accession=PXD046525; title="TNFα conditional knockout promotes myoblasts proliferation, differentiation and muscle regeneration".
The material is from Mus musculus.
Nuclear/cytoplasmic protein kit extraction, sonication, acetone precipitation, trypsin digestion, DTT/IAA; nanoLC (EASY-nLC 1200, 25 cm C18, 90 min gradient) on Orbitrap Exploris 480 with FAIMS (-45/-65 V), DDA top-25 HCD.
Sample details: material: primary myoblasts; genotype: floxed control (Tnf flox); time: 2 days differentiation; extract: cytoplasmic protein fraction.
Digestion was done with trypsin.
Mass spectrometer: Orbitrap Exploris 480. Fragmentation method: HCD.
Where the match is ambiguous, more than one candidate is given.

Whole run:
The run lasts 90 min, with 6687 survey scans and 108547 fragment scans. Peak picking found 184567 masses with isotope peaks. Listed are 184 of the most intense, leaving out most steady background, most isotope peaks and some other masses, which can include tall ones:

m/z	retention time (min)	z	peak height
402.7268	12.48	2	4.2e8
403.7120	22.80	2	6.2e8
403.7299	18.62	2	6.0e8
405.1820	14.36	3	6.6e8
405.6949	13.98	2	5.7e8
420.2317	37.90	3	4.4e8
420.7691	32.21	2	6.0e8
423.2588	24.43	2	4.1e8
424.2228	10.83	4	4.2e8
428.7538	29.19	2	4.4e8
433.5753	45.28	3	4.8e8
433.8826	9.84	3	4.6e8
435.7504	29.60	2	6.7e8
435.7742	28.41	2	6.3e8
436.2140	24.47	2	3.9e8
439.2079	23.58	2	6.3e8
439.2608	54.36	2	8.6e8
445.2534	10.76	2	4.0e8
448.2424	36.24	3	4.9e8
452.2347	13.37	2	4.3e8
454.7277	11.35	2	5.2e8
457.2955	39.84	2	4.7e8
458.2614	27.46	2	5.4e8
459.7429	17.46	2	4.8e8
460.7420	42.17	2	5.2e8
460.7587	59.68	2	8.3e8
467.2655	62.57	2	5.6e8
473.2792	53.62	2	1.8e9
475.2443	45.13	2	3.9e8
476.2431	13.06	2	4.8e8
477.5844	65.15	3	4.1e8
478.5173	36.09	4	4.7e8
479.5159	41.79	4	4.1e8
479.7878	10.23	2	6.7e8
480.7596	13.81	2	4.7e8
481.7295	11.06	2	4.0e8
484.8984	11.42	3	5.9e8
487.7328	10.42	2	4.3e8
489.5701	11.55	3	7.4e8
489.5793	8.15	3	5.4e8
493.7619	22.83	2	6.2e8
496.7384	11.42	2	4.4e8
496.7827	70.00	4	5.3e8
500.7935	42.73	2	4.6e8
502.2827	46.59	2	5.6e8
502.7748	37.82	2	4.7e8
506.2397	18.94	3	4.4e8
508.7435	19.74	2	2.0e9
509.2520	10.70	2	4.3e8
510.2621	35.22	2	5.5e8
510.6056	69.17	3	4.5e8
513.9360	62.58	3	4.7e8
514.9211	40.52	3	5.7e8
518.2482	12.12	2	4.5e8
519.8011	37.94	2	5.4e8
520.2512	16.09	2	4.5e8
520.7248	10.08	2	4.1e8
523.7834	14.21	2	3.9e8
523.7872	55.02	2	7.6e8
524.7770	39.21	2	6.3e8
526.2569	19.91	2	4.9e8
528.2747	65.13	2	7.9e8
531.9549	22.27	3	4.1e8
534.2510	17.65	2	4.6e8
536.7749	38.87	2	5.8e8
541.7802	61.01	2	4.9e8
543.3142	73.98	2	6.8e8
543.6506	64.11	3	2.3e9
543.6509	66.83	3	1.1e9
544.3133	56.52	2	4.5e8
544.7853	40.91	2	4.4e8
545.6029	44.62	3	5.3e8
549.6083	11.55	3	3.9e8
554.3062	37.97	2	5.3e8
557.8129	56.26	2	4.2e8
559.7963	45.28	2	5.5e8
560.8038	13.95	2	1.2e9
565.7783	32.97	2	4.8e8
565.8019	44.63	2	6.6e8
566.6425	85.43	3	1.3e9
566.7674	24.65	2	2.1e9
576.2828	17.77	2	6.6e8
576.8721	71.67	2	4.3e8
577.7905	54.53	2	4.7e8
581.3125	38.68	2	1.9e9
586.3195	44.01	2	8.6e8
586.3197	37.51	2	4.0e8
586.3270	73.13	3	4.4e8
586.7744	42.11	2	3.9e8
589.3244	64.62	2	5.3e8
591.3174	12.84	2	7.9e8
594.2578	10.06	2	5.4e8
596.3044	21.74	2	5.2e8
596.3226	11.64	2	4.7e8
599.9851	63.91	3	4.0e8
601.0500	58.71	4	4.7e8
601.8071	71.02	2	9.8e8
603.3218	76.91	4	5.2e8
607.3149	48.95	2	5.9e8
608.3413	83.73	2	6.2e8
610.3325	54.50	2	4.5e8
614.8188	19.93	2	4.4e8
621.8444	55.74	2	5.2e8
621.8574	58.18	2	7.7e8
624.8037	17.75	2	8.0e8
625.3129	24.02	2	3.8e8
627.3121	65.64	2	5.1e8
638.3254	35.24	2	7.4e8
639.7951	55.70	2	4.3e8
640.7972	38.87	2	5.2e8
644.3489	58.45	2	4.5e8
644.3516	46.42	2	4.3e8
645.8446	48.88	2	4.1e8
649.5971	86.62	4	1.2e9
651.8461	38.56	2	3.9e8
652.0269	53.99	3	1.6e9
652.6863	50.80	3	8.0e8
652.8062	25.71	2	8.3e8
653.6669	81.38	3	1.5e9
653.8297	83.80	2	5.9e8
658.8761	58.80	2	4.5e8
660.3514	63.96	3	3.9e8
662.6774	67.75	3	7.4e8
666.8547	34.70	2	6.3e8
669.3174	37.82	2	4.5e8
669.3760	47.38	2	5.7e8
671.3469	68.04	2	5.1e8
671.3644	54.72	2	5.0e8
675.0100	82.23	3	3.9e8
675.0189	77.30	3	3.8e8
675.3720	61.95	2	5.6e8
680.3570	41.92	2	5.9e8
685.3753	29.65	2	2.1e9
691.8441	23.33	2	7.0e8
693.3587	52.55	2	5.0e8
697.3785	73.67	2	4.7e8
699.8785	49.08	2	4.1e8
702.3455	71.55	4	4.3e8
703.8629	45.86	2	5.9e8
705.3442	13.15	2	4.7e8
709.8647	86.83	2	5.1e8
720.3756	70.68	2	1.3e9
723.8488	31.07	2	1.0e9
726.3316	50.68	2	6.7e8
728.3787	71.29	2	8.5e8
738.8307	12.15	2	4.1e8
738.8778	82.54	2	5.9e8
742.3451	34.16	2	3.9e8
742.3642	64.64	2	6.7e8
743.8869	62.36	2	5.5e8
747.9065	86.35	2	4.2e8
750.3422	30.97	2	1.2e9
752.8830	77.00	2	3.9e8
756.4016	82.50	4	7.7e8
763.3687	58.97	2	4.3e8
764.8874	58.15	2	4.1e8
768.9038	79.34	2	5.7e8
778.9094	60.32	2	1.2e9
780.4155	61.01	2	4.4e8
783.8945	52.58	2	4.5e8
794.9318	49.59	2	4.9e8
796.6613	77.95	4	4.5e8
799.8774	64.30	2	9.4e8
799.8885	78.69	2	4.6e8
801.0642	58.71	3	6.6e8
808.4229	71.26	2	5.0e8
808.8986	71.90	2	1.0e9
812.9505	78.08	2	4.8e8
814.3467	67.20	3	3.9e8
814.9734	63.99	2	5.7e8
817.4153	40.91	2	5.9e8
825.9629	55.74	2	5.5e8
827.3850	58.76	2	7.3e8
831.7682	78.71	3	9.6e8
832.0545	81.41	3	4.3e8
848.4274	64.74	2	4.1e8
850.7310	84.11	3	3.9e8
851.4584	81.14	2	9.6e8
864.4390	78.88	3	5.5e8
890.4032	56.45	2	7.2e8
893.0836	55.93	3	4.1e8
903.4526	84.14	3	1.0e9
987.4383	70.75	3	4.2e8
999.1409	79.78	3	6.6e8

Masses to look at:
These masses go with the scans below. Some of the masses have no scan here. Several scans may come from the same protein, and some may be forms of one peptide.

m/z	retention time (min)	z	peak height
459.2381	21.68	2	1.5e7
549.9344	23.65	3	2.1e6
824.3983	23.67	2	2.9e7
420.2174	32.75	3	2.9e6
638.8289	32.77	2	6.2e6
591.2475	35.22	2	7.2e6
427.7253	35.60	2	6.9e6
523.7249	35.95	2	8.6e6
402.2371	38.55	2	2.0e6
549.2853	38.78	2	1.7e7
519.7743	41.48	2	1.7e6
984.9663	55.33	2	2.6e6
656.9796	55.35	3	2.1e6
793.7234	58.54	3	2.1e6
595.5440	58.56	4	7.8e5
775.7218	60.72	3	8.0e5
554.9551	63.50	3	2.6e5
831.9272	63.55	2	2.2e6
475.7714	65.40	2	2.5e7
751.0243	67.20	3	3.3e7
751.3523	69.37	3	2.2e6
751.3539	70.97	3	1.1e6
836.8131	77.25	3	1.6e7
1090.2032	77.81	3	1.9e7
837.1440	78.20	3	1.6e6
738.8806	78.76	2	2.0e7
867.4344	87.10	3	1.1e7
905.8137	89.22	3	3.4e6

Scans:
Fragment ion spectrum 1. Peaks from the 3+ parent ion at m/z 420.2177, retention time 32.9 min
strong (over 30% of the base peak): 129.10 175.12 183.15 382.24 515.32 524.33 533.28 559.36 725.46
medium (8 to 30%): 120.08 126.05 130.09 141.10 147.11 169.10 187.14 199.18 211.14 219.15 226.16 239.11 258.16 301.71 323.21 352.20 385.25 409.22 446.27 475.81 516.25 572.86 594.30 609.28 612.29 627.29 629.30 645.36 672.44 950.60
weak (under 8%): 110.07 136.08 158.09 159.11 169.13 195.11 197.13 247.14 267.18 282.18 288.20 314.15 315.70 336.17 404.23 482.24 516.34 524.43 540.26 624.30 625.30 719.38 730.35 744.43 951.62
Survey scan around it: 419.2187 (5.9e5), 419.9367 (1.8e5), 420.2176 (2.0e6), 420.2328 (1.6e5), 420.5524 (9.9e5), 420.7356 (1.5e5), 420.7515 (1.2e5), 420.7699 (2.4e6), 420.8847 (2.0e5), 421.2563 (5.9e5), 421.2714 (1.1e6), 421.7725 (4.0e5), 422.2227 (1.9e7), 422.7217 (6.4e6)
Putative IDs: {"THIGMSVQT[-18.0106]FR": "good"}
Source protein: Mitochondrial 10-formyltetrahydrofolate dehydrogenase (Aldh1l2, Q8K009)
Marked peaks:
- 175.12: y1+
- 533.28: y4+
- 719.38: y6+
- 239.11: b2+
- 352.20: b3+
- 409.22: b4+
- 540.26: b5+
- 627.29: b6+
- 314.15: b6++
- 158.09: y1-NH3+
- 609.28: b6-H2O+
- 110.07: imm. H
- 120.08: imm. F

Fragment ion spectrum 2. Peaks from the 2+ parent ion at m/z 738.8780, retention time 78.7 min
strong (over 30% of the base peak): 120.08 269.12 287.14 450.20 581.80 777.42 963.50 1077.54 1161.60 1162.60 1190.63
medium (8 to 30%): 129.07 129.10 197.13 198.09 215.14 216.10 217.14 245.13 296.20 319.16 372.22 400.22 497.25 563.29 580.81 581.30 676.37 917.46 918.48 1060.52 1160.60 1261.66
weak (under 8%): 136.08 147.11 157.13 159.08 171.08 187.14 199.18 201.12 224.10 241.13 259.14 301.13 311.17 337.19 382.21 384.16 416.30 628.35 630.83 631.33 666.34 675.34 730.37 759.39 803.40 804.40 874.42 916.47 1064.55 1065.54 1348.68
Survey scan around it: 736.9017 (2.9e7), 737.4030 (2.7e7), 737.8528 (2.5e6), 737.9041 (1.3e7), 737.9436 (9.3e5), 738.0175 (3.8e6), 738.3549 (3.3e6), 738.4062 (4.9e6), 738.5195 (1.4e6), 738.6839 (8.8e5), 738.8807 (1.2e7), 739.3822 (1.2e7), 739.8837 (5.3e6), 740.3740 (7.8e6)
Putative IDs: {"GASAINWTLIMGDK": "firm"}
Source protein: Mitochondrial 10-formyltetrahydrofolate dehydrogenase (Aldh1l2, Q8K009)
Marked peaks:
- 147.11: y1+
- 319.16: y3+
- 450.20: y4+
- 563.29: y5+
- 676.37: y6+
- 777.42: y7+
- 963.50: y8+
- 1077.54: y9+
- 1190.63: y10+
- 1261.66: y11+
- 631.33: y11++
- 1348.68: y12+
- 129.07: b2+
- 216.10: b3+
- 287.14: b4+
- 400.22: b5+
- 129.10: y1-H2O+
- 1060.52: y9-NH3+
- 666.34: y12-NH3++
- 198.09: b3-H2O+
- 269.12: b4-H2O+
- 382.21: b5-H2O+
- 259.14: a4+
- 372.22: a5+
- 730.37: precursor-NH3++
- 159.08: internal-AS
- 187.14: internal-TL-CO
- 197.13: internal-TL-H2O
- 215.14: internal-TL
- 301.13: internal-NW

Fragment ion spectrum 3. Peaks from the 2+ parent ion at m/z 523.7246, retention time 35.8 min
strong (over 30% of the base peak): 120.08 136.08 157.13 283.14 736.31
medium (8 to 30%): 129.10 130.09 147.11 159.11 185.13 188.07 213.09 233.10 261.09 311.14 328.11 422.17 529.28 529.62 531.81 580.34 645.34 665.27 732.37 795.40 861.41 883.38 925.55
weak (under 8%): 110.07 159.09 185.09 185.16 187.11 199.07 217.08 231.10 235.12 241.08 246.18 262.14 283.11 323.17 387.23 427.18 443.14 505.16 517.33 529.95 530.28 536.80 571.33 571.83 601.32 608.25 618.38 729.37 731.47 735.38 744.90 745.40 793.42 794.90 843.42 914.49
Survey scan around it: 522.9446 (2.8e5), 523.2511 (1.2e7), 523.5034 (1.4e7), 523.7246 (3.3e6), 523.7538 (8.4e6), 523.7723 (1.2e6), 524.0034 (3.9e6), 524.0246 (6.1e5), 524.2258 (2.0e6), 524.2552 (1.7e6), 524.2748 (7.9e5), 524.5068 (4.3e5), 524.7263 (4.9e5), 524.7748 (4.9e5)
Putative IDs: {"YFAGWC[+57.0215]DK": "firm"}
Source protein: Mitochondrial 10-formyltetrahydrofolate dehydrogenase (Aldh1l2, Q8K009) (or a close relative)
Marked peaks:
- 147.11: y1+
- 262.14: y2+
- 422.17: y3+
- 608.25: y4+
- 665.27: y5+
- 736.31: y6+
- 883.38: y7+
- 311.14: b2+
- 129.10: y1-H2O+
- 130.09: y1-NH3+
- 283.14: a2+
- 120.08: imm. F
- 136.08: imm. Y
- 159.09: imm. W

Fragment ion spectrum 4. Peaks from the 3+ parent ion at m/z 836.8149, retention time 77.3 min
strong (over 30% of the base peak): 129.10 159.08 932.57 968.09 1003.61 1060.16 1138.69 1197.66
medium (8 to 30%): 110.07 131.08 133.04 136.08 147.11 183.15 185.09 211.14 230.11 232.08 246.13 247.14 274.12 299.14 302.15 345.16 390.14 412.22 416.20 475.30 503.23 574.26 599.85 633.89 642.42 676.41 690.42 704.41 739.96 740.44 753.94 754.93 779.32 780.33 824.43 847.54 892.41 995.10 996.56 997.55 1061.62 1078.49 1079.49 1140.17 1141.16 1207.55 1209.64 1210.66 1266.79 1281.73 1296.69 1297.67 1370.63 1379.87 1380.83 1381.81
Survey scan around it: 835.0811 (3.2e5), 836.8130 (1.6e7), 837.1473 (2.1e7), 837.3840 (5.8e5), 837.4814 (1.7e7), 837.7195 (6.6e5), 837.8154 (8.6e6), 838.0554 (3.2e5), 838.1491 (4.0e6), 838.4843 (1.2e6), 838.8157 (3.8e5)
Putative IDs: {"SAAC[+57.0215]LAAGNTLVLKPAQVTPLTALK": "firm"}
Source protein: Mitochondrial 10-formyltetrahydrofolate dehydrogenase (Aldh1l2, Q8K009)
Marked peaks:
- 147.11: y1+
- 642.42: y6+
- 1138.69: y11+
- 1266.79: y12+
- 633.89: y12++
- 1379.87: y13+
- 739.96: y14++
- 932.57: y18++
- 968.09: y19++
- 1003.61: y20++
- 1060.16: y21++
- 1140.17: y22++
- 159.08: b2+
- 230.11: b3+
- 390.14: b4+
- 503.23: b5+
- 574.26: b6+
- 129.10: y1-H2O+
- 995.10: y20-NH3++
- 131.08: a2+
- 183.15: internal-PL-CO
- 211.14: internal-PL
- 232.08: internal-AC[+57.0215]
- 246.13: internal-C[+57.0215]L-CO
- 274.12: internal-C[+57.0215]L
- 345.16: internal-AC[+57.0215]L
- 416.20: internal-AAC[+57.0215]L
- 133.04: imm. C(cam)

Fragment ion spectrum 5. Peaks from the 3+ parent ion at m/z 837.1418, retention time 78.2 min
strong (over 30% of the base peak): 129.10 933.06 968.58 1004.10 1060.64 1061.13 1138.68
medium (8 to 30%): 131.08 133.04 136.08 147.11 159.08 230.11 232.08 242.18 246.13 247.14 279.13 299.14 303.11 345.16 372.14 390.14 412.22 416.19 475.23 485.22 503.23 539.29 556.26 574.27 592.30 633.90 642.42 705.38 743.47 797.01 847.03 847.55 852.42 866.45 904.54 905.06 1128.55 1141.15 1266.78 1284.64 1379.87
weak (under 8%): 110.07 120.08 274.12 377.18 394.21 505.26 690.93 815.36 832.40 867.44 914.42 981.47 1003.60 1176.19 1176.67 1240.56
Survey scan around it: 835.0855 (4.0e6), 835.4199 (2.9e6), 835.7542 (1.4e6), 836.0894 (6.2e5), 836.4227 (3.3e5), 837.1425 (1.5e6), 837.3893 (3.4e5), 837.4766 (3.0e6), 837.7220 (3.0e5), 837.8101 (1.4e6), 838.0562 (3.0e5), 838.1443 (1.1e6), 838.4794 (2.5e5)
Compared with scan 4, the neutral mass is about 0.98 Da heavier. Recurring here: that scan's b5+, b6+, y1+, y6+, y11+, y12+, y12++ and y13+. Shifted by that mass, divided by the ion's charge: scan 4's y18++ to 933.06, y19++ to 968.58, y20++ to 1004.10, y21++ to 1060.64.
Putative IDs: {"SAAC[+57.0215]LAAGN[+0.9840]TLVLKPAQVTPLTALK": "good"}
Source protein: Mitochondrial 10-formyltetrahydrofolate dehydrogenase (Aldh1l2, Q8K009)
Marked peaks:
- 147.11: y1+
- 642.42: y6+
- 743.47: y7+
- 1138.68: y11+
- 1266.78: y12+
- 633.90: y12++
- 1379.87: y13+
- 847.03: y16++
- 904.54: y17++
- 933.06: y18++
- 968.58: y19++
- 1004.10: y20++
- 1060.64: y21++
- 1176.19: y23++
- 159.08: b2+
- 230.11: b3+
- 390.14: b4+
- 503.23: b5+
- 574.27: b6+
- 129.10: y1-H2O+
- 372.14: b4-H2O+
- 485.22: b5-H2O+
- 556.26: b6-H2O+
- 131.08: a2+
- 475.23: a5+
- 232.08: internal-AC[+57.0215]
- 246.13: internal-C[+57.0215]L-CO
- 274.12: internal-C[+57.0215]L
- 303.11: internal-AAC[+57.0215]
- 345.16: internal-AC[+57.0215]L
- 416.19: internal-AAC[+57.0215]L
- 133.04: imm. C(cam)

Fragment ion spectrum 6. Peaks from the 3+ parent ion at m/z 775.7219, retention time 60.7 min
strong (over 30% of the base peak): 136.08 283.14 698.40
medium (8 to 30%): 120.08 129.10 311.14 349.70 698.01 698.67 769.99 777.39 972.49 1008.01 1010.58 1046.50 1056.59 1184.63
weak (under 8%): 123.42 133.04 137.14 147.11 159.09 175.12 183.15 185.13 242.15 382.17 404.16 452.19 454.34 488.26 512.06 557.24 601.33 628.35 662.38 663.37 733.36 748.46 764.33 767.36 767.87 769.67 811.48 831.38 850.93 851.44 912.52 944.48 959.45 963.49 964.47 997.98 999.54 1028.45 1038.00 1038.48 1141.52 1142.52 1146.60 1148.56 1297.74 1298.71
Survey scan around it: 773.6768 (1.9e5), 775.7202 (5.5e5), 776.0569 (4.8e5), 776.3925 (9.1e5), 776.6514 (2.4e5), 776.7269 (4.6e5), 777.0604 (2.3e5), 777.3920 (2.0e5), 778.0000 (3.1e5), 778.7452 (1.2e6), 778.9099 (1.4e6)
Putative IDs: {"YFAGWC[+57.0215]DKIQGSTIPINQAR": "firm"}
Source protein: Mitochondrial 10-formyltetrahydrofolate dehydrogenase (Aldh1l2, Q8K009)
Marked peaks:
- 175.12: y1+
- 488.26: y4+
- 601.33: y5+
- 698.40: y6+
- 349.70: y6++
- 811.48: y7+
- 912.52: y8+
- 1056.59: y10+
- 1184.63: y11+
- 1297.74: y12+
- 850.93: y15++
- 972.49: y17++
- 1008.01: y18++
- 311.14: b2+
- 382.17: b3+
- 1028.45: b8+
- 1141.52: b9+
- 963.49: y17-H2O++
- 283.14: a2+
- 242.15: internal-IQ
- 404.16: internal-C[+57.0215]DK
- 120.08: imm. F
- 133.04: imm. C(cam)
- 136.08: imm. Y
- 159.09: imm. W
- 1142.52: b9+ isotope

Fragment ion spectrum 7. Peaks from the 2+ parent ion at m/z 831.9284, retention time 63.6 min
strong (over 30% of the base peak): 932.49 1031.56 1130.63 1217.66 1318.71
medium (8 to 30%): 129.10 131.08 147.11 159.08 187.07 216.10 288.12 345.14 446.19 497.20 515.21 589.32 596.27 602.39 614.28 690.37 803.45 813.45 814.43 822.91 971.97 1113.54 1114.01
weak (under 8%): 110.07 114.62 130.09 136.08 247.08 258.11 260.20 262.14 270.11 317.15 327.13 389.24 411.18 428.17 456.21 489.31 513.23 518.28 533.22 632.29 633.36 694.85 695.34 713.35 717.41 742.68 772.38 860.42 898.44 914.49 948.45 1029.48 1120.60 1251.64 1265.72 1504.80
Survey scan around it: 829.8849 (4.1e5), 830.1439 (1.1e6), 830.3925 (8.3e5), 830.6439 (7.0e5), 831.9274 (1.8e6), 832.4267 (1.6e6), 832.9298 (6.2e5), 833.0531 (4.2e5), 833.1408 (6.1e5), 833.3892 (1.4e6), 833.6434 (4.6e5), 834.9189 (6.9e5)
Putative IDs: {"SAGETSVVELTAEELK": "firm"}
Source protein: Mitochondrial 10-formyltetrahydrofolate dehydrogenase (Aldh1l2, Q8K009)
Marked peaks:
- 147.11: y1+
- 260.20: y2+
- 389.24: y3+
- 518.28: y4+
- 589.32: y5+
- 690.37: y6+
- 803.45: y7+
- 932.49: y8+
- 1031.56: y9+
- 1130.63: y10+
- 1217.66: y11+
- 1318.71: y12+
- 159.08: b2+
- 216.10: b3+
- 345.14: b4+
- 446.19: b5+
- 533.22: b6+
- 632.29: b7+
- 129.10: y1-H2O+
- 130.09: y1-NH3+
- 914.49: y8-H2O+
- 327.13: b4-H2O+
- 515.21: b6-H2O+
- 614.28: b7-H2O+
- 713.35: b8-H2O+
- 131.08: a2+
- 317.15: a4+
- 822.91: precursor-H2O++
- 187.07: internal-GE
- 258.11: internal-AGE
- 270.11: internal-GET-H2O
- 288.12: internal-GET

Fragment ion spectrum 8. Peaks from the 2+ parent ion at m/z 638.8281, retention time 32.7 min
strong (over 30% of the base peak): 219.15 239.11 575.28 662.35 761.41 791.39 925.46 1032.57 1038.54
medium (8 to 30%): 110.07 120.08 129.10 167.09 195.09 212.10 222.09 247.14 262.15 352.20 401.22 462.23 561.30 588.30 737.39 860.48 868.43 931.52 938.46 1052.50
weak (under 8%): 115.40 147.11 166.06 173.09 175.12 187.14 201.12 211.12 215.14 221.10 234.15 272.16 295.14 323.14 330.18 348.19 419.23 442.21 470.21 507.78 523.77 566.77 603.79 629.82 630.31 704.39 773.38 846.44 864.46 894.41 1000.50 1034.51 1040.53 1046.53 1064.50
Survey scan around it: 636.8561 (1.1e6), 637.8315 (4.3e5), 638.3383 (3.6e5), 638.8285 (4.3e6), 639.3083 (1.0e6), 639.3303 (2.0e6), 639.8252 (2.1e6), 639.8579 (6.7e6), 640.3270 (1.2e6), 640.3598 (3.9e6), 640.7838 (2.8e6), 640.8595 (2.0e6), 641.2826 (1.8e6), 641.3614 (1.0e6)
Relative to scan 1, this peptide measures about 18.01 Da heavier. Shared peaks include that scan's b2+, b3+ and y1+. Moved by the same mass: that scan's y6+ to 737.39.
Putative IDs: {"THIGMSVQTFR": "firm"}
Source protein: Mitochondrial 10-formyltetrahydrofolate dehydrogenase (Aldh1l2, Q8K009)
Marked peaks:
- 175.12: y1+
- 737.39: y6+
- 868.43: y7+
- 925.46: y8+
- 1038.54: y9+
- 588.30: y10++
- 239.11: b2+
- 352.20: b3+
- 221.10: b2-H2O+
- 211.12: a2+
- 629.82: precursor-H2O++
- 630.31: precursor-NH3++
- 110.07: imm. H
- 120.08: imm. F

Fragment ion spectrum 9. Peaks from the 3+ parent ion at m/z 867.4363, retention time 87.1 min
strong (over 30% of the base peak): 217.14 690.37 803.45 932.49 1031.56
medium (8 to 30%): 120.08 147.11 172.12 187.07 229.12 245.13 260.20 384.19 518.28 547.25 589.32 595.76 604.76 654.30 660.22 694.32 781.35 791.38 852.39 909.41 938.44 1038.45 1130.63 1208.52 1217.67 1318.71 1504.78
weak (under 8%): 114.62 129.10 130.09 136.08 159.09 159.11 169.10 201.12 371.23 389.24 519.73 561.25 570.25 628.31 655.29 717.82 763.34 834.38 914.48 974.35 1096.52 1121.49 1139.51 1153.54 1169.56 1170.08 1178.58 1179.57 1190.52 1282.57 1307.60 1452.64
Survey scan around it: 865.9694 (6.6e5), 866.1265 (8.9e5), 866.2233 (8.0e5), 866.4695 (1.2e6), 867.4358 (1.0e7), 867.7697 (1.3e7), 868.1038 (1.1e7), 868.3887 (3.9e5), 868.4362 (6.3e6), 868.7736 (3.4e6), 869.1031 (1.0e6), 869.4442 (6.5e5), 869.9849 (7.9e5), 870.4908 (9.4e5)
Relative to scan 7, this peptide measures about 937.44 Da heavier. Recurring here: scan 7's y5+, y6+, y7+, y8+, y9+, y10+, y11+ and y12+. Shifted by that mass: that scan's b2+ to 1096.52 (b10+ here), b3+ to 1153.54 (b11+ here), b4+ to 1282.57 (b12+ here).
Putative IDs: {"MIPASQYFSAGETSVVELTAEELK": "firm"}
Source protein: Mitochondrial 10-formyltetrahydrofolate dehydrogenase (Aldh1l2, Q8K009)
Marked peaks:
- 147.11: y1+
- 260.20: y2+
- 389.24: y3+
- 518.28: y4+
- 589.32: y5+
- 690.37: y6+
- 803.45: y7+
- 932.49: y8+
- 1031.56: y9+
- 1130.63: y10+
- 1217.67: y11+
- 1318.71: y12+
- 1504.78: y14+
- 1178.58: y22++
- 245.13: b2+
- 628.31: b6+
- 791.38: b7+
- 938.44: b8+
- 1096.52: b10+
- 1153.54: b11+
- 1282.57: b12+
- 129.10: y1-H2O+
- 130.09: y1-NH3+
- 371.23: y3-H2O+
- 914.48: y8-H2O+
- 1170.08: y22-NH3++
- 1452.64: b14-H2O+
- 217.14: a2+
- 169.10: internal-PA
- 187.07: internal-GE
- 201.12: internal-VE-CO
- 229.12: internal-VE
- 384.19: internal-PASQ
- 547.25: internal-PASQY
- 694.32: internal-PASQYF
- 120.08: imm. F
- 136.08: imm. Y

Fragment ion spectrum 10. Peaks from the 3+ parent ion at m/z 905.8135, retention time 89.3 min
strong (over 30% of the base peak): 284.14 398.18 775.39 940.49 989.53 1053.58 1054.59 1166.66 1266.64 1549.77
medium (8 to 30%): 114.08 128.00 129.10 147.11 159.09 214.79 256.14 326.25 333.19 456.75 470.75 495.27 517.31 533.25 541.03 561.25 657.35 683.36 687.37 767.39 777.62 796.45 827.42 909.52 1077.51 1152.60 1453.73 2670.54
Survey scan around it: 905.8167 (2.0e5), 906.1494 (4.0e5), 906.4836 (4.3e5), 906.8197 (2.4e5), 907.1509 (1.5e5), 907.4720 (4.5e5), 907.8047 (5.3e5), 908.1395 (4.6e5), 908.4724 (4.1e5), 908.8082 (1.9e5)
Putative IDs: {"KEPLGAC[+57.0215]AIIIPWNYPLMMLAWK": "good"}
Source protein: Mitochondrial 10-formyltetrahydrofolate dehydrogenase (Aldh1l2, Q8K009)
Marked peaks:
- 147.11: y1+
- 333.19: y2+
- 517.31: y4+
- 989.53: y8+
- 495.27: y8++
- 1152.60: y9+
- 1266.64: y10+
- 1549.77: y12+
- 775.39: y12++
- 827.42: b8+
- 940.49: b9+
- 470.75: b9++
- 1053.58: b10+
- 1166.66: b11+
- 129.10: y1-H2O+
- 256.14: internal-PW-CO
- 284.14: internal-PW
- 398.18: internal-PWN
- 561.25: internal-PWNY
- 657.35: internal-PLMMLA
- 159.09: imm. W

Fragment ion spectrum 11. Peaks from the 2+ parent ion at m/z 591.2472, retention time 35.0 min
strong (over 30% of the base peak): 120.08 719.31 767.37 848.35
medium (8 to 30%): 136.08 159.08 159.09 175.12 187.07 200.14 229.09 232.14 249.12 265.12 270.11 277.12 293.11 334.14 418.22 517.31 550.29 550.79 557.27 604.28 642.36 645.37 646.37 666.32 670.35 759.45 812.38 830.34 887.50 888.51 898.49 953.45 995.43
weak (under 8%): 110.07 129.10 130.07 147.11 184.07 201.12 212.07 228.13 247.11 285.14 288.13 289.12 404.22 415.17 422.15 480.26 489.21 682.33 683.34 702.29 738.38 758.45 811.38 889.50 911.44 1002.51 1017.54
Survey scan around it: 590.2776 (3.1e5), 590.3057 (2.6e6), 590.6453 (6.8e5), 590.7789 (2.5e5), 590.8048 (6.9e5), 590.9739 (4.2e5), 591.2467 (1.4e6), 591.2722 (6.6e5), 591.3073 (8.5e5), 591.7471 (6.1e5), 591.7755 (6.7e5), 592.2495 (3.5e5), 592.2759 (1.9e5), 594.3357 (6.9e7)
Putative IDs: {"DAFEN[+0.9840]GEWGR": "firm"}
Source protein: Mitochondrial 10-formyltetrahydrofolate dehydrogenase (Aldh1l2, Q8K009)
Marked peaks:
- 175.12: y1+
- 232.14: y2+
- 418.22: y3+
- 604.28: y5+
- 719.31: y6+
- 848.35: y7+
- 995.43: y8+
- 187.07: b2+
- 334.14: b3+
- 702.29: y6-NH3+
- 830.34: y7-H2O+
- 489.21: y8-H2O++
- 159.08: a2+
- 249.12: internal-FE-CO
- 277.12: internal-FE
- 120.08: imm. F
- 159.09: imm. W

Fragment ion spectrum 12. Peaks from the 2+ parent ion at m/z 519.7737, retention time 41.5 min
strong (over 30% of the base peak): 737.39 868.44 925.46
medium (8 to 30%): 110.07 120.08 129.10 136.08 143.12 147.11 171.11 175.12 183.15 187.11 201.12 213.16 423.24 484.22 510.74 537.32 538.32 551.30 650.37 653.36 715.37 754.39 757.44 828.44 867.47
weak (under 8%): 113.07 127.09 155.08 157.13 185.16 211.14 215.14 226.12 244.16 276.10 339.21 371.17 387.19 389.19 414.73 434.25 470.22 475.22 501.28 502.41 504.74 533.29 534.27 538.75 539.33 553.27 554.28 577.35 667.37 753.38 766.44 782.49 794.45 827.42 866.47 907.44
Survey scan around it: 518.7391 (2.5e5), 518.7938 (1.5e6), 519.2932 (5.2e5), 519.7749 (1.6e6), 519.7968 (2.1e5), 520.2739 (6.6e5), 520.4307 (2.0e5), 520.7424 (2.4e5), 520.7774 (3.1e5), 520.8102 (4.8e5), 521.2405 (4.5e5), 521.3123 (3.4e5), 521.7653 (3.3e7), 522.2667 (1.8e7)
Against scan 8, this peptide measures about 238.11 Da lighter. The peaks in common include that scan's y1+, y6+, y7+ and y8+.
Putative IDs: {"IGMSVQTFR": "firm"}
Source protein: Mitochondrial 10-formyltetrahydrofolate dehydrogenase (Aldh1l2, Q8K009)
Marked peaks:
- 175.12: y1+
- 423.24: y3+
- 551.30: y4+
- 650.37: y5+
- 737.39: y6+
- 868.44: y7+
- 925.46: y8+
- 171.11: b2+
- 389.19: b4+
- 533.29: y4-H2O+
- 534.27: y4-NH3+
- 907.44: y8-H2O+
- 371.17: b4-H2O+
- 143.12: a2+
- 187.11: internal-SV
- 276.10: internal-GMS
- 120.08: imm. F

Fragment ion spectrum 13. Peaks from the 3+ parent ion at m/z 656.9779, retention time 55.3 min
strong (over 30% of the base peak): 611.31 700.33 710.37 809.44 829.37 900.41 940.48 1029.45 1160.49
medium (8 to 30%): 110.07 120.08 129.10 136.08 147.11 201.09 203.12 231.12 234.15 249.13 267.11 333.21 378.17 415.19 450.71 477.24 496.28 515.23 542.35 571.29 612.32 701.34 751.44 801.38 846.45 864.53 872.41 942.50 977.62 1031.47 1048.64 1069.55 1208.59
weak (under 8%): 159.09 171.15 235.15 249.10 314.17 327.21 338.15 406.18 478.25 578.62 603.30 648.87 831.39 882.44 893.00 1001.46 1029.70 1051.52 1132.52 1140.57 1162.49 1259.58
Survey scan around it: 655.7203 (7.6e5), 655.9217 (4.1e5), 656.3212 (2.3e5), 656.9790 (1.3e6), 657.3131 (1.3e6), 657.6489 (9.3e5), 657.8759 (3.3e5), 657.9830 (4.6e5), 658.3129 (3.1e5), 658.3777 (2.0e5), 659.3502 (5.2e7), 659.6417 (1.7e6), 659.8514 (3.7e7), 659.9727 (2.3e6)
Putative IDs: {"LRGEDEEAEMVVDYVSK": "firm"}
Source protein: Mitochondrial 10-formyltetrahydrofolate dehydrogenase (Aldh1l2, Q8K009)
Marked peaks:
- 147.11: y1+
- 234.15: y2+
- 333.21: y3+
- 496.28: y4+
- 611.31: y5+
- 710.37: y6+
- 809.44: y7+
- 940.48: y8+
- 1140.57: y10+
- 571.29: b5+
- 700.33: b6+
- 829.37: b7+
- 415.19: b7++
- 900.41: b8+
- 450.71: b8++
- 1029.45: b9+
- 515.23: b9++
- 1160.49: b10+
- 129.10: y1-H2O+
- 1051.52: y9-H2O+
- 406.18: b7-H2O++
- 872.41: a8+
- 1001.46: a9+
- 201.09: internal-EA
- 203.12: internal-MV-CO
- 231.12: internal-MV
- 314.17: internal-VVD
- 378.17: internal-VDY
- 477.24: internal-VVDY
- 136.08: imm. Y

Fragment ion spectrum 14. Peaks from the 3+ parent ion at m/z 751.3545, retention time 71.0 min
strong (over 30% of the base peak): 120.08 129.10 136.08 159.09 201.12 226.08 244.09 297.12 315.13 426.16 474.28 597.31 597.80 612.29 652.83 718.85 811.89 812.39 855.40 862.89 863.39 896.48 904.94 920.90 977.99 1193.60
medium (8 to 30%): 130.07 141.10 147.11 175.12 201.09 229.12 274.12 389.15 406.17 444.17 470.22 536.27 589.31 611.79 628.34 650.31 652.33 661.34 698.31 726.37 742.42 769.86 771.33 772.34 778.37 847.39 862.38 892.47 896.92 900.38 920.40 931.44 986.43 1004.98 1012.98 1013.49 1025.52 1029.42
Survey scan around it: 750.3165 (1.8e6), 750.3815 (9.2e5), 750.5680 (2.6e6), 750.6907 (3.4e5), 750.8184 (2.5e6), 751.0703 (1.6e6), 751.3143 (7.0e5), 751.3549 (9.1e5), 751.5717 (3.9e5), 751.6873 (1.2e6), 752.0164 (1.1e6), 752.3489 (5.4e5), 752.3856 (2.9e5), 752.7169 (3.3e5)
Putative IDs: {"ENAEVSWDQPAEGLHN[+0.9840]WIR": "firm"}
Source protein: Mitochondrial 10-formyltetrahydrofolate dehydrogenase (Aldh1l2, Q8K009)
Marked peaks:
- 175.12: y1+
- 474.28: y3+
- 589.31: y4+
- 726.37: y5+
- 896.48: y7+
- 1025.52: y8+
- 1193.60: y10+
- 597.31: y10++
- 661.34: y11++
- 718.85: y12++
- 811.89: y13++
- 855.40: y14++
- 904.94: y15++
- 1004.98: y17++
- 244.09: b2+
- 315.13: b3+
- 444.17: b4+
- 652.33: y11-H2O++
- 652.83: y11-NH3++
- 226.08: b2-H2O+
- 297.12: b3-H2O+
- 426.16: b4-H2O+
- 201.09: internal-AE
- 201.12: internal-EV-CO
- 229.12: internal-EV
- 274.12: internal-SW
- 389.15: internal-SWD
- 159.09: imm. W
- 812.39: y13++ isotope

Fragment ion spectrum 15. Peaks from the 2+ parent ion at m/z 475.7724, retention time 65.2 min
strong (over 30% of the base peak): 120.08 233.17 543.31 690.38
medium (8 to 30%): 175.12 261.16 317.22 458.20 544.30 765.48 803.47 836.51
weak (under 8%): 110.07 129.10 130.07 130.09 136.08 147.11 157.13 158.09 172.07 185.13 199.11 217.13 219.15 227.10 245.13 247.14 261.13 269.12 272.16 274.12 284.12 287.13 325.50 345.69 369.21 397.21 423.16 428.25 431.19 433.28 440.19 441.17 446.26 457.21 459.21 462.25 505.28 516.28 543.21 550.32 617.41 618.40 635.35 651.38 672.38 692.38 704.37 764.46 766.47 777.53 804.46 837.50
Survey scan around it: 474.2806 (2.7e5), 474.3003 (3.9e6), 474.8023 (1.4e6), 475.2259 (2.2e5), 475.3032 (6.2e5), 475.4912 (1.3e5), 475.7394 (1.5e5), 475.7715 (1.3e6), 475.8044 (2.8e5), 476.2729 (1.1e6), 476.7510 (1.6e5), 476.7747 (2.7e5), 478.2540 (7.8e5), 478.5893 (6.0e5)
Putative IDs: {"FLFPEGIK": "firm"}
Source protein: Mitochondrial 10-formyltetrahydrofolate dehydrogenase (Aldh1l2, Q8K009) (or a close relative)
Marked peaks:
- 147.11: y1+
- 317.22: y3+
- 446.26: y4+
- 543.31: y5+
- 272.16: y5++
- 690.38: y6+
- 345.69: y6++
- 803.47: y7+
- 261.16: b2+
- 505.28: b4+
- 129.10: y1-H2O+
- 130.09: y1-NH3+
- 428.25: y4-H2O+
- 672.38: y6-H2O+
- 233.17: a2+
- 199.11: internal-PE-CO
- 217.13: internal-FP-CO
- 227.10: internal-PE
- 245.13: internal-FP
- 284.12: internal-PEG
- 397.21: internal-PEGI
- 120.08: imm. F

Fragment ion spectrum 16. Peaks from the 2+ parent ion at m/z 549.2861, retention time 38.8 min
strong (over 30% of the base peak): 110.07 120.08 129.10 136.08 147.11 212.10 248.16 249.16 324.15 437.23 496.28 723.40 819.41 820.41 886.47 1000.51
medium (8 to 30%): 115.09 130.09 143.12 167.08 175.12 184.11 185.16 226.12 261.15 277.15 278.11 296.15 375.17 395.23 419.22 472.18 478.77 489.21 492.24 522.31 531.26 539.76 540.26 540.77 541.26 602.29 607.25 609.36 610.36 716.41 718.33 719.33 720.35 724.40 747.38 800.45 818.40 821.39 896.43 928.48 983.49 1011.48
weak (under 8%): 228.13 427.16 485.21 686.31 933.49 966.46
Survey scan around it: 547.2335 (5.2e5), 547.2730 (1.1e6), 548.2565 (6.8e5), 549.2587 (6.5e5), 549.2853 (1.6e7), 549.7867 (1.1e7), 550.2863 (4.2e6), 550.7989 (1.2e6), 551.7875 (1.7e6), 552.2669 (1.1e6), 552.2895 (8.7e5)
Putative IDs: {"PNYNLTFTK": "firm"}
Source protein: Mitochondrial 10-formyltetrahydrofolate dehydrogenase (Aldh1l2, Q8K009)
Marked peaks:
- 147.11: y1+
- 248.16: y2+
- 395.23: y3+
- 496.28: y4+
- 609.36: y5+
- 723.40: y6+
- 886.47: y7+
- 1000.51: y8+
- 212.10: b2+
- 375.17: b3+
- 489.21: b4+
- 602.29: b5+
- 129.10: y1-H2O+
- 130.09: y1-NH3+
- 983.49: y8-NH3+
- 472.18: b4-NH3+
- 686.31: b6-NH3+
- 184.11: a2+
- 540.77: precursor-NH3++
- 228.13: internal-NL
- 278.11: internal-NY
- 120.08: imm. F
- 136.08: imm. Y

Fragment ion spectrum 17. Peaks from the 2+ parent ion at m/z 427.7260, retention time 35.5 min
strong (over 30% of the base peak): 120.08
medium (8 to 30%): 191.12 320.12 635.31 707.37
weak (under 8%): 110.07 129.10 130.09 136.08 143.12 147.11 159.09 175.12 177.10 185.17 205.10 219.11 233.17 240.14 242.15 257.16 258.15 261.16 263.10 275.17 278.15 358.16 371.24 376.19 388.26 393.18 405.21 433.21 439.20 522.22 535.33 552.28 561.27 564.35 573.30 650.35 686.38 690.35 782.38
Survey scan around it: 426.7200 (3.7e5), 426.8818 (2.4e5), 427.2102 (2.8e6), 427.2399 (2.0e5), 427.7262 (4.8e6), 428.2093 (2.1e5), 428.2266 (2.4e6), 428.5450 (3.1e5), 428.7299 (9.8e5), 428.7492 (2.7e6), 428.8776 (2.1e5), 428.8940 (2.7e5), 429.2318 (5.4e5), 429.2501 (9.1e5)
Putative IDs: {"FGDFIQK": "firm"}
Source protein: Mitochondrial 10-formyltetrahydrofolate dehydrogenase (Aldh1l2, Q8K009)
Marked peaks:
- 147.11: y1+
- 275.17: y2+
- 388.26: y3+
- 535.33: y4+
- 650.35: y5+
- 707.37: y6+
- 205.10: b2+
- 320.12: b3+
- 129.10: y1-H2O+
- 130.09: y1-NH3+
- 257.16: y2-H2O+
- 258.15: y2-NH3+
- 690.35: y6-NH3+
- 177.10: a2+
- 233.17: internal-FI-CO
- 242.15: internal-IQ
- 261.16: internal-FI
- 263.10: internal-DF
- 376.19: internal-DFI
- 433.21: internal-GDFI
- 120.08: imm. F
Further peaks fit a co-eluting peptide: AFLEDMK (2+, m/z 427.21): b2+ 219.11, y2+ 278.15, y3+ 393.18, y4+ 522.22, y5+ 635.31, y6+ 782.38

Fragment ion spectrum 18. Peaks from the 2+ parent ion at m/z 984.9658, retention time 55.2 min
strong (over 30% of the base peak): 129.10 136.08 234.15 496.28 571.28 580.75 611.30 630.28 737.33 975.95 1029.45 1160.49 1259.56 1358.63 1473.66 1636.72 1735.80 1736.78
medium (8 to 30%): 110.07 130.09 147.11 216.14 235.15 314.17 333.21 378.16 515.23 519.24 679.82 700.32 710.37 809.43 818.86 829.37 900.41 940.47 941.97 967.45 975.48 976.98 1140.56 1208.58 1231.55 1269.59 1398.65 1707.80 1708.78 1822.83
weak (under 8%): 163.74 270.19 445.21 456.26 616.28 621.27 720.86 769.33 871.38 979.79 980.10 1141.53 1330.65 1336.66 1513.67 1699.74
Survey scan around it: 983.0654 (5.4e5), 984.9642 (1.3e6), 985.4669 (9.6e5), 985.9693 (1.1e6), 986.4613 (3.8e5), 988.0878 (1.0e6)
The same neutral mass as scan 13, in a different charge state and at about the same time. Shared peaks include that scan's b10+, y1+, y2+, y3+, y4+, y5+, y6+ and y10+.
Putative IDs: {"LRGEDEEAEMVVDYVSK": "firm"}
Source protein: Mitochondrial 10-formyltetrahydrofolate dehydrogenase (Aldh1l2, Q8K009)
Marked peaks:
- 147.11: y1+
- 234.15: y2+
- 333.21: y3+
- 496.28: y4+
- 611.30: y5+
- 710.37: y6+
- 1140.56: y10+
- 1269.59: y11+
- 1398.65: y12+
- 1513.67: y13+
- 1699.74: y15+
- 270.19: b2+
- 456.26: b4+
- 571.28: b5+
- 700.32: b6+
- 829.37: b7+
- 900.41: b8+
- 1029.45: b9+
- 515.23: b9++
- 1160.49: b10+
- 580.75: b10++
- 1259.56: b11+
- 630.28: b11++
- 1358.63: b12+
- 679.82: b12++
- 1473.66: b13+
- 737.33: b13++
- 1636.72: b14+
- 818.86: b14++
- 1735.80: b15+
- 1822.83: b16+
- 129.10: y1-H2O+
- 130.09: y1-NH3+
- 216.14: y2-H2O+
- 621.27: b11-H2O++
- 1707.80: a15+
- 975.95: precursor-H2O++
- 314.17: internal-VVD
- 378.16: internal-VDY
- 445.21: internal-MVVD
- 136.08: imm. Y

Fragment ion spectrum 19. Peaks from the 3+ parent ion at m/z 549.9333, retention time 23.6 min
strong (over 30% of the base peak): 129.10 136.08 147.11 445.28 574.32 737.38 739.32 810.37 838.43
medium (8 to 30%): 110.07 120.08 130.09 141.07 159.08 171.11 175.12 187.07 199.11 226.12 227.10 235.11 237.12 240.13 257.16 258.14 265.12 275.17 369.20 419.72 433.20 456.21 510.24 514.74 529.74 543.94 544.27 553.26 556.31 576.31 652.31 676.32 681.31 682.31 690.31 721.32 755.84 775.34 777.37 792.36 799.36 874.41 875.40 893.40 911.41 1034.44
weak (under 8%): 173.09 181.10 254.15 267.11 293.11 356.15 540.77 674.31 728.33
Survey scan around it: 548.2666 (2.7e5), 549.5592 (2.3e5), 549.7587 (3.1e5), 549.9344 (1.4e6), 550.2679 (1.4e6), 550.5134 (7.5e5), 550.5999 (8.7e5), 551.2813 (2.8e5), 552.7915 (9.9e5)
Putative IDs: {"TPQPEEGATYEGIQK": "good"}
Source protein: Mitochondrial 10-formyltetrahydrofolate dehydrogenase (Aldh1l2, Q8K009)
Marked peaks:
- 147.11: y1+
- 275.17: y2+
- 445.28: y4+
- 574.32: y5+
- 737.38: y6+
- 369.20: y6++
- 838.43: y7+
- 419.72: y7++
- 199.11: b2+
- 553.26: b5+
- 682.31: b6+
- 739.32: b7+
- 810.37: b8+
- 911.41: b9+
- 129.10: y1-H2O+
- 130.09: y1-NH3+
- 257.16: y2-H2O+
- 258.14: y2-NH3+
- 556.31: y5-H2O+
- 652.31: y12-H2O++
- 181.10: b2-H2O+
- 721.32: b7-H2O+
- 893.40: b9-H2O+
- 171.11: a2+
- 543.94: precursor-H2O+++
- 159.08: internal-EG-CO
- 173.09: internal-AT
- 187.07: internal-EG
- 226.12: internal-PQ
- 227.10: internal-PE
- 237.12: internal-TY-CO
- 265.12: internal-TY
- 293.11: internal-YE
- 356.15: internal-PEE
- 136.08: imm. Y
- 544.27: precursor-H2O+++ isotope

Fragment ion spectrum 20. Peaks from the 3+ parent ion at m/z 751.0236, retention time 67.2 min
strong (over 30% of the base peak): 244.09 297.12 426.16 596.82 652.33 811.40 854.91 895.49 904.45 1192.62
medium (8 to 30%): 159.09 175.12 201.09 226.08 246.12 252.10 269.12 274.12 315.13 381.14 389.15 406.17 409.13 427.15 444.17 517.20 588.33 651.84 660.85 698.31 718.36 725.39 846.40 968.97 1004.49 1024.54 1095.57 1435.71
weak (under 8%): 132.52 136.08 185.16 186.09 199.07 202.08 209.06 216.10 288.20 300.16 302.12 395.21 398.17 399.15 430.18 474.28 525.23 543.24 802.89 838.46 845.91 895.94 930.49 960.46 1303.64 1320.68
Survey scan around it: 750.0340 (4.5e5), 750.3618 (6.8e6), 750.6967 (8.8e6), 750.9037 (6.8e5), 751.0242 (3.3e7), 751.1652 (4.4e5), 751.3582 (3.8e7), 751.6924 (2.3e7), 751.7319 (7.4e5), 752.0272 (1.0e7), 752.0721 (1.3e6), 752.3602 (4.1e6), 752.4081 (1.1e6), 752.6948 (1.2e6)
Against scan 14, the neutral mass is about 0.99 Da lighter. Shared peaks include scan 14's b2+, b3+, b4+, y1+ and y3+. Moved by the same mass: that scan's y4+ to 588.33, y5+ to 725.39, y7+ to 895.49, y8+ to 1024.54, y10+ to 1192.62.
Putative IDs: {"ENAEVSWDQPAEGLHNWIR": "firm"}
Source protein: Mitochondrial 10-formyltetrahydrofolate dehydrogenase (Aldh1l2, Q8K009)
Marked peaks:
- 175.12: y1+
- 288.20: y2+
- 474.28: y3+
- 588.33: y4+
- 725.39: y5+
- 838.46: y6+
- 895.49: y7+
- 1024.54: y8+
- 1095.57: y9+
- 1192.62: y10+
- 596.82: y10++
- 1320.68: y11+
- 660.85: y11++
- 1435.71: y12+
- 718.36: y12++
- 811.40: y13++
- 854.91: y14++
- 904.45: y15++
- 968.97: y16++
- 1004.49: y17++
- 244.09: b2+
- 315.13: b3+
- 444.17: b4+
- 543.24: b5+
- 651.84: y11-H2O++
- 652.33: y11-NH3++
- 802.89: y13-NH3++
- 845.91: y14-H2O++
- 846.40: y14-NH3++
- 895.94: y15-NH3++
- 960.46: y16-NH3++
- 226.08: b2-H2O+
- 297.12: b3-H2O+
- 426.16: b4-H2O+
- 427.15: b4-NH3+
- 525.23: b5-H2O+
- 216.10: a2+
- 186.09: internal-NA
- 201.09: internal-AE
- 246.12: internal-SW-CO
- 274.12: internal-SW
- 300.16: internal-AEV
- 302.12: internal-WD
- 389.15: internal-SWD
- 430.18: internal-WDQ
- 517.20: internal-SWDQ
- 159.09: imm. W

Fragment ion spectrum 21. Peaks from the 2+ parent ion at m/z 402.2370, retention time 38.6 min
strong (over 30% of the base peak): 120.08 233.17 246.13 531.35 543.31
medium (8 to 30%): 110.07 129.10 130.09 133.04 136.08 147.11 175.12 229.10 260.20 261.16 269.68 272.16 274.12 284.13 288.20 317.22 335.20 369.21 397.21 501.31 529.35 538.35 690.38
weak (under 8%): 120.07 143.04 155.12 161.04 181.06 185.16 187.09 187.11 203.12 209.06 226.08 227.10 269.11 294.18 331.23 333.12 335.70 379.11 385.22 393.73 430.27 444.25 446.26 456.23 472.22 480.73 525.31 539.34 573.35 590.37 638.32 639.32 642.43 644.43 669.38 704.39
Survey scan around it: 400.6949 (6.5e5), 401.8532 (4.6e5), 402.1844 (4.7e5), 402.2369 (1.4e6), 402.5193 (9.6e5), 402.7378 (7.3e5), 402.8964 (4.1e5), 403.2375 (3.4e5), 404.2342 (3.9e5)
Compared with scan 15, the neutral mass is about 147.07 Da lighter. The peaks in common include scan 15's y1+, y3+, y4+, y5+, y5++ and y6+.
Putative IDs: {"LFPEGIK": "firm"}
Source protein: Mitochondrial 10-formyltetrahydrofolate dehydrogenase (Aldh1l2, Q8K009) (or a close relative)
Marked peaks:
- 147.11: y1+
- 260.20: y2+
- 317.22: y3+
- 446.26: y4+
- 543.31: y5+
- 272.16: y5++
- 690.38: y6+
- 261.16: b2+
- 129.10: y1-H2O+
- 130.09: y1-NH3+
- 525.31: y5-H2O+
- 233.17: a2+
- 227.10: internal-PE
- 284.13: internal-PEG
- 397.21: internal-PEGI
- 120.08: imm. F

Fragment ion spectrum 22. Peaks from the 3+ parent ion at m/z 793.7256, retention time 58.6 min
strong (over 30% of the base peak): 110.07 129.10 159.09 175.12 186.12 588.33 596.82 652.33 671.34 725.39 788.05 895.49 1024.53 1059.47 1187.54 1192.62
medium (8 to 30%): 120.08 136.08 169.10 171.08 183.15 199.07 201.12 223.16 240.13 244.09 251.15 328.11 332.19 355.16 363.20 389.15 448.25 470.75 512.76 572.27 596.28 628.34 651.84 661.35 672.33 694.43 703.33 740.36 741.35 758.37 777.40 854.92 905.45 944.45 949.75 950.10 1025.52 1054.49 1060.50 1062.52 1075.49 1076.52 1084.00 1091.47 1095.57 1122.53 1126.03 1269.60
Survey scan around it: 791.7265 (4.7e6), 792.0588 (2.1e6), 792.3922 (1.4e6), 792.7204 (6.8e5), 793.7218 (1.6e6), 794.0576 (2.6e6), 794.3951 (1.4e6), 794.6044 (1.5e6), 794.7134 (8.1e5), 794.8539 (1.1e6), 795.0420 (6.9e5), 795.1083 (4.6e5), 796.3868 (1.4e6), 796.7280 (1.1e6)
Compared with scan 20, this peptide measures about 128.11 Da heavier. Shared peaks include scan 20's y4+, y5+, y7+, y8+, y9+, y10+, y10++ and y14++. Shifted by that mass: scan 20's b4+ to 572.27 (b5+ here), b5+ to 671.34 (b6+ here).
Putative IDs: {"KENAEVSWDQPAEGLHNWIR": "firm"}
Source protein: Mitochondrial 10-formyltetrahydrofolate dehydrogenase (Aldh1l2, Q8K009)
Marked peaks:
- 175.12: y1+
- 588.33: y4+
- 725.39: y5+
- 363.20: y5++
- 895.49: y7+
- 448.25: y7++
- 1024.53: y8+
- 1095.57: y9+
- 1192.62: y10+
- 596.82: y10++
- 854.92: y14++
- 1126.03: y19++
- 572.27: b5+
- 671.34: b6+
- 758.37: b7+
- 944.45: b8+
- 1059.47: b9+
- 1187.54: b10+
- 651.84: y11-H2O++
- 652.33: y11-NH3++
- 240.13: b2-H2O+
- 355.16: b3-NH3+
- 740.36: b7-H2O+
- 741.35: b7-NH3+
- 788.05: precursor-NH3+++
- 169.10: internal-PA
- 223.16: internal-LH-CO
- 244.09: internal-EN
- 251.15: internal-LH
- 389.15: internal-SWD
- 110.07: imm. H
- 159.09: imm. W

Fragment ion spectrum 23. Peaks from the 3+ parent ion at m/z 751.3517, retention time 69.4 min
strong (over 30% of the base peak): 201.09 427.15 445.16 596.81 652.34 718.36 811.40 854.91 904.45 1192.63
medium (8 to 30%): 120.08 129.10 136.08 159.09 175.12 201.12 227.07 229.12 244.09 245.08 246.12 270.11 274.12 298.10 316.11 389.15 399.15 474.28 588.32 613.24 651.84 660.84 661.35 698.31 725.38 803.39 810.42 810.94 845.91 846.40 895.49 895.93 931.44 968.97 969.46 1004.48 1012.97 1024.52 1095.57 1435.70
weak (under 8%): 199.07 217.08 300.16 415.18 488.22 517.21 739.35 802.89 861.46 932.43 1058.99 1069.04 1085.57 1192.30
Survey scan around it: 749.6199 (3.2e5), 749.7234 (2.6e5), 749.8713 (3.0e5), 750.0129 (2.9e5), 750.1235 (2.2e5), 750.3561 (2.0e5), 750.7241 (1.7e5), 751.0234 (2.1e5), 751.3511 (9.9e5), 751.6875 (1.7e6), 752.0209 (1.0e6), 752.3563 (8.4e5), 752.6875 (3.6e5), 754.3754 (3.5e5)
Against scan 20, this peptide measures about 0.98 Da heavier. Shared peaks include scan 20's y11++, y12+, y12++, y13++, y14++, y15++, y16++ and y17++. Shifted by that mass: that scan's b2+ to 245.08, b3+ to 316.11, b4+ to 445.16.
Putative IDs: {"EN[+0.9840]AEVSWDQPAEGLHNWIR": "good"}
Source protein: Mitochondrial 10-formyltetrahydrofolate dehydrogenase (Aldh1l2, Q8K009)
Marked peaks:
- 175.12: y1+
- 474.28: y3+
- 588.32: y4+
- 725.38: y5+
- 895.49: y7+
- 1024.52: y8+
- 1095.57: y9+
- 1192.63: y10+
- 596.81: y10++
- 660.84: y11++
- 1435.70: y12+
- 718.36: y12++
- 811.40: y13++
- 854.91: y14++
- 904.45: y15++
- 968.97: y16++
- 1004.48: y17++
- 245.08: b2+
- 316.11: b3+
- 445.16: b4+
- 651.84: y11-H2O++
- 652.34: y11-NH3++
- 802.89: y13-NH3++
- 845.91: y14-H2O++
- 846.40: y14-NH3++
- 895.93: y15-NH3++
- 227.07: b2-H2O+
- 298.10: b3-H2O+
- 427.15: b4-H2O+
- 613.24: b6-H2O+
- 217.08: a2+
- 201.09: internal-AE
- 201.12: internal-EV-CO
- 229.12: internal-EV
- 244.09: internal-DQ
- 246.12: internal-SW-CO
- 274.12: internal-SW
- 300.16: internal-AEV
- 389.15: internal-SWD
- 415.18: internal-N[+0.9840]AEV
- 488.22: internal-VSWD
- 517.21: internal-SWDQ
- 159.09: imm. W
- 661.35: y11++ isotope
- 803.39: y13-NH3++ isotope

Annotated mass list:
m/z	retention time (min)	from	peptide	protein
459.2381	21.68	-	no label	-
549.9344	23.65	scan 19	TPQPEEGATYEGIQK	Aldh1l2
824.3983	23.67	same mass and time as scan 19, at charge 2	TPQPEEGATYEGIQK	Aldh1l2
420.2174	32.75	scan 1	THIGMSVQT[-18.0106]FR	Aldh1l2
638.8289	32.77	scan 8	THIGMSVQTFR	Aldh1l2
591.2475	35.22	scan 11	DAFEN[+0.9840]GEWGR	Aldh1l2
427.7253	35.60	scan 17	FGDFIQK	Aldh1l2
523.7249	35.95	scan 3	YFAGWC[+57.0215]DK	Aldh1l2 (or a close relative)
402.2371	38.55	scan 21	LFPEGIK	Aldh1l2 (or a close relative)
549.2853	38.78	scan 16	PNYNLTFTK	Aldh1l2
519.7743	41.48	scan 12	IGMSVQTFR	Aldh1l2
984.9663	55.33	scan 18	LRGEDEEAEMVVDYVSK	Aldh1l2
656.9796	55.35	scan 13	LRGEDEEAEMVVDYVSK	Aldh1l2
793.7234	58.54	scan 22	KENAEVSWDQPAEGLHNWIR	Aldh1l2
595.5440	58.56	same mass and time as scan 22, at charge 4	KENAEVSWDQPAEGLHNWIR	Aldh1l2
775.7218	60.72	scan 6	YFAGWC[+57.0215]DKIQGSTIPINQAR	Aldh1l2
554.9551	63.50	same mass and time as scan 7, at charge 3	SAGETSVVELTAEELK	Aldh1l2
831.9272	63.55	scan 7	SAGETSVVELTAEELK	Aldh1l2
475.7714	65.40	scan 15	FLFPEGIK	Aldh1l2 (or a close relative)
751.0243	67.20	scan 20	ENAEVSWDQPAEGLHNWIR	Aldh1l2
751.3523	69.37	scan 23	EN[+0.9840]AEVSWDQPAEGLHNWIR	Aldh1l2
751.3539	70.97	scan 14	ENAEVSWDQPAEGLHN[+0.9840]WIR	Aldh1l2
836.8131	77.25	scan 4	SAAC[+57.0215]LAAGNTLVLKPAQVTPLTALK	Aldh1l2
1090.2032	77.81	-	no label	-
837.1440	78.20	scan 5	SAAC[+57.0215]LAAGN[+0.9840]TLVLKPAQVTPLTALK	Aldh1l2
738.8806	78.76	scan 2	GASAINWTLIMGDK	Aldh1l2
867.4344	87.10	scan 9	MIPASQYFSAGETSVVELTAEELK	Aldh1l2
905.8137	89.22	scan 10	KEPLGAC[+57.0215]AIIIPWNYPLMMLAWK	Aldh1l2

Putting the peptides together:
- Scans 1, 2, 3, 4, 5, 6, 7, 8, 9, 10, 11, 12, 13, 14, 15, 16, 17, 18, 19, 20, 21, 22 and 23: 18 peptides of Mitochondrial 10-formyltetrahydrofolate dehydrogenase (Aldh1l2, Q8K009). These scans cover residues 137-150, 189-196, 213-247, 320-343, 405-411, 416-432, 491-500 and 542-629 of its 923 residues. 3 of the peptides could also come from a close relative.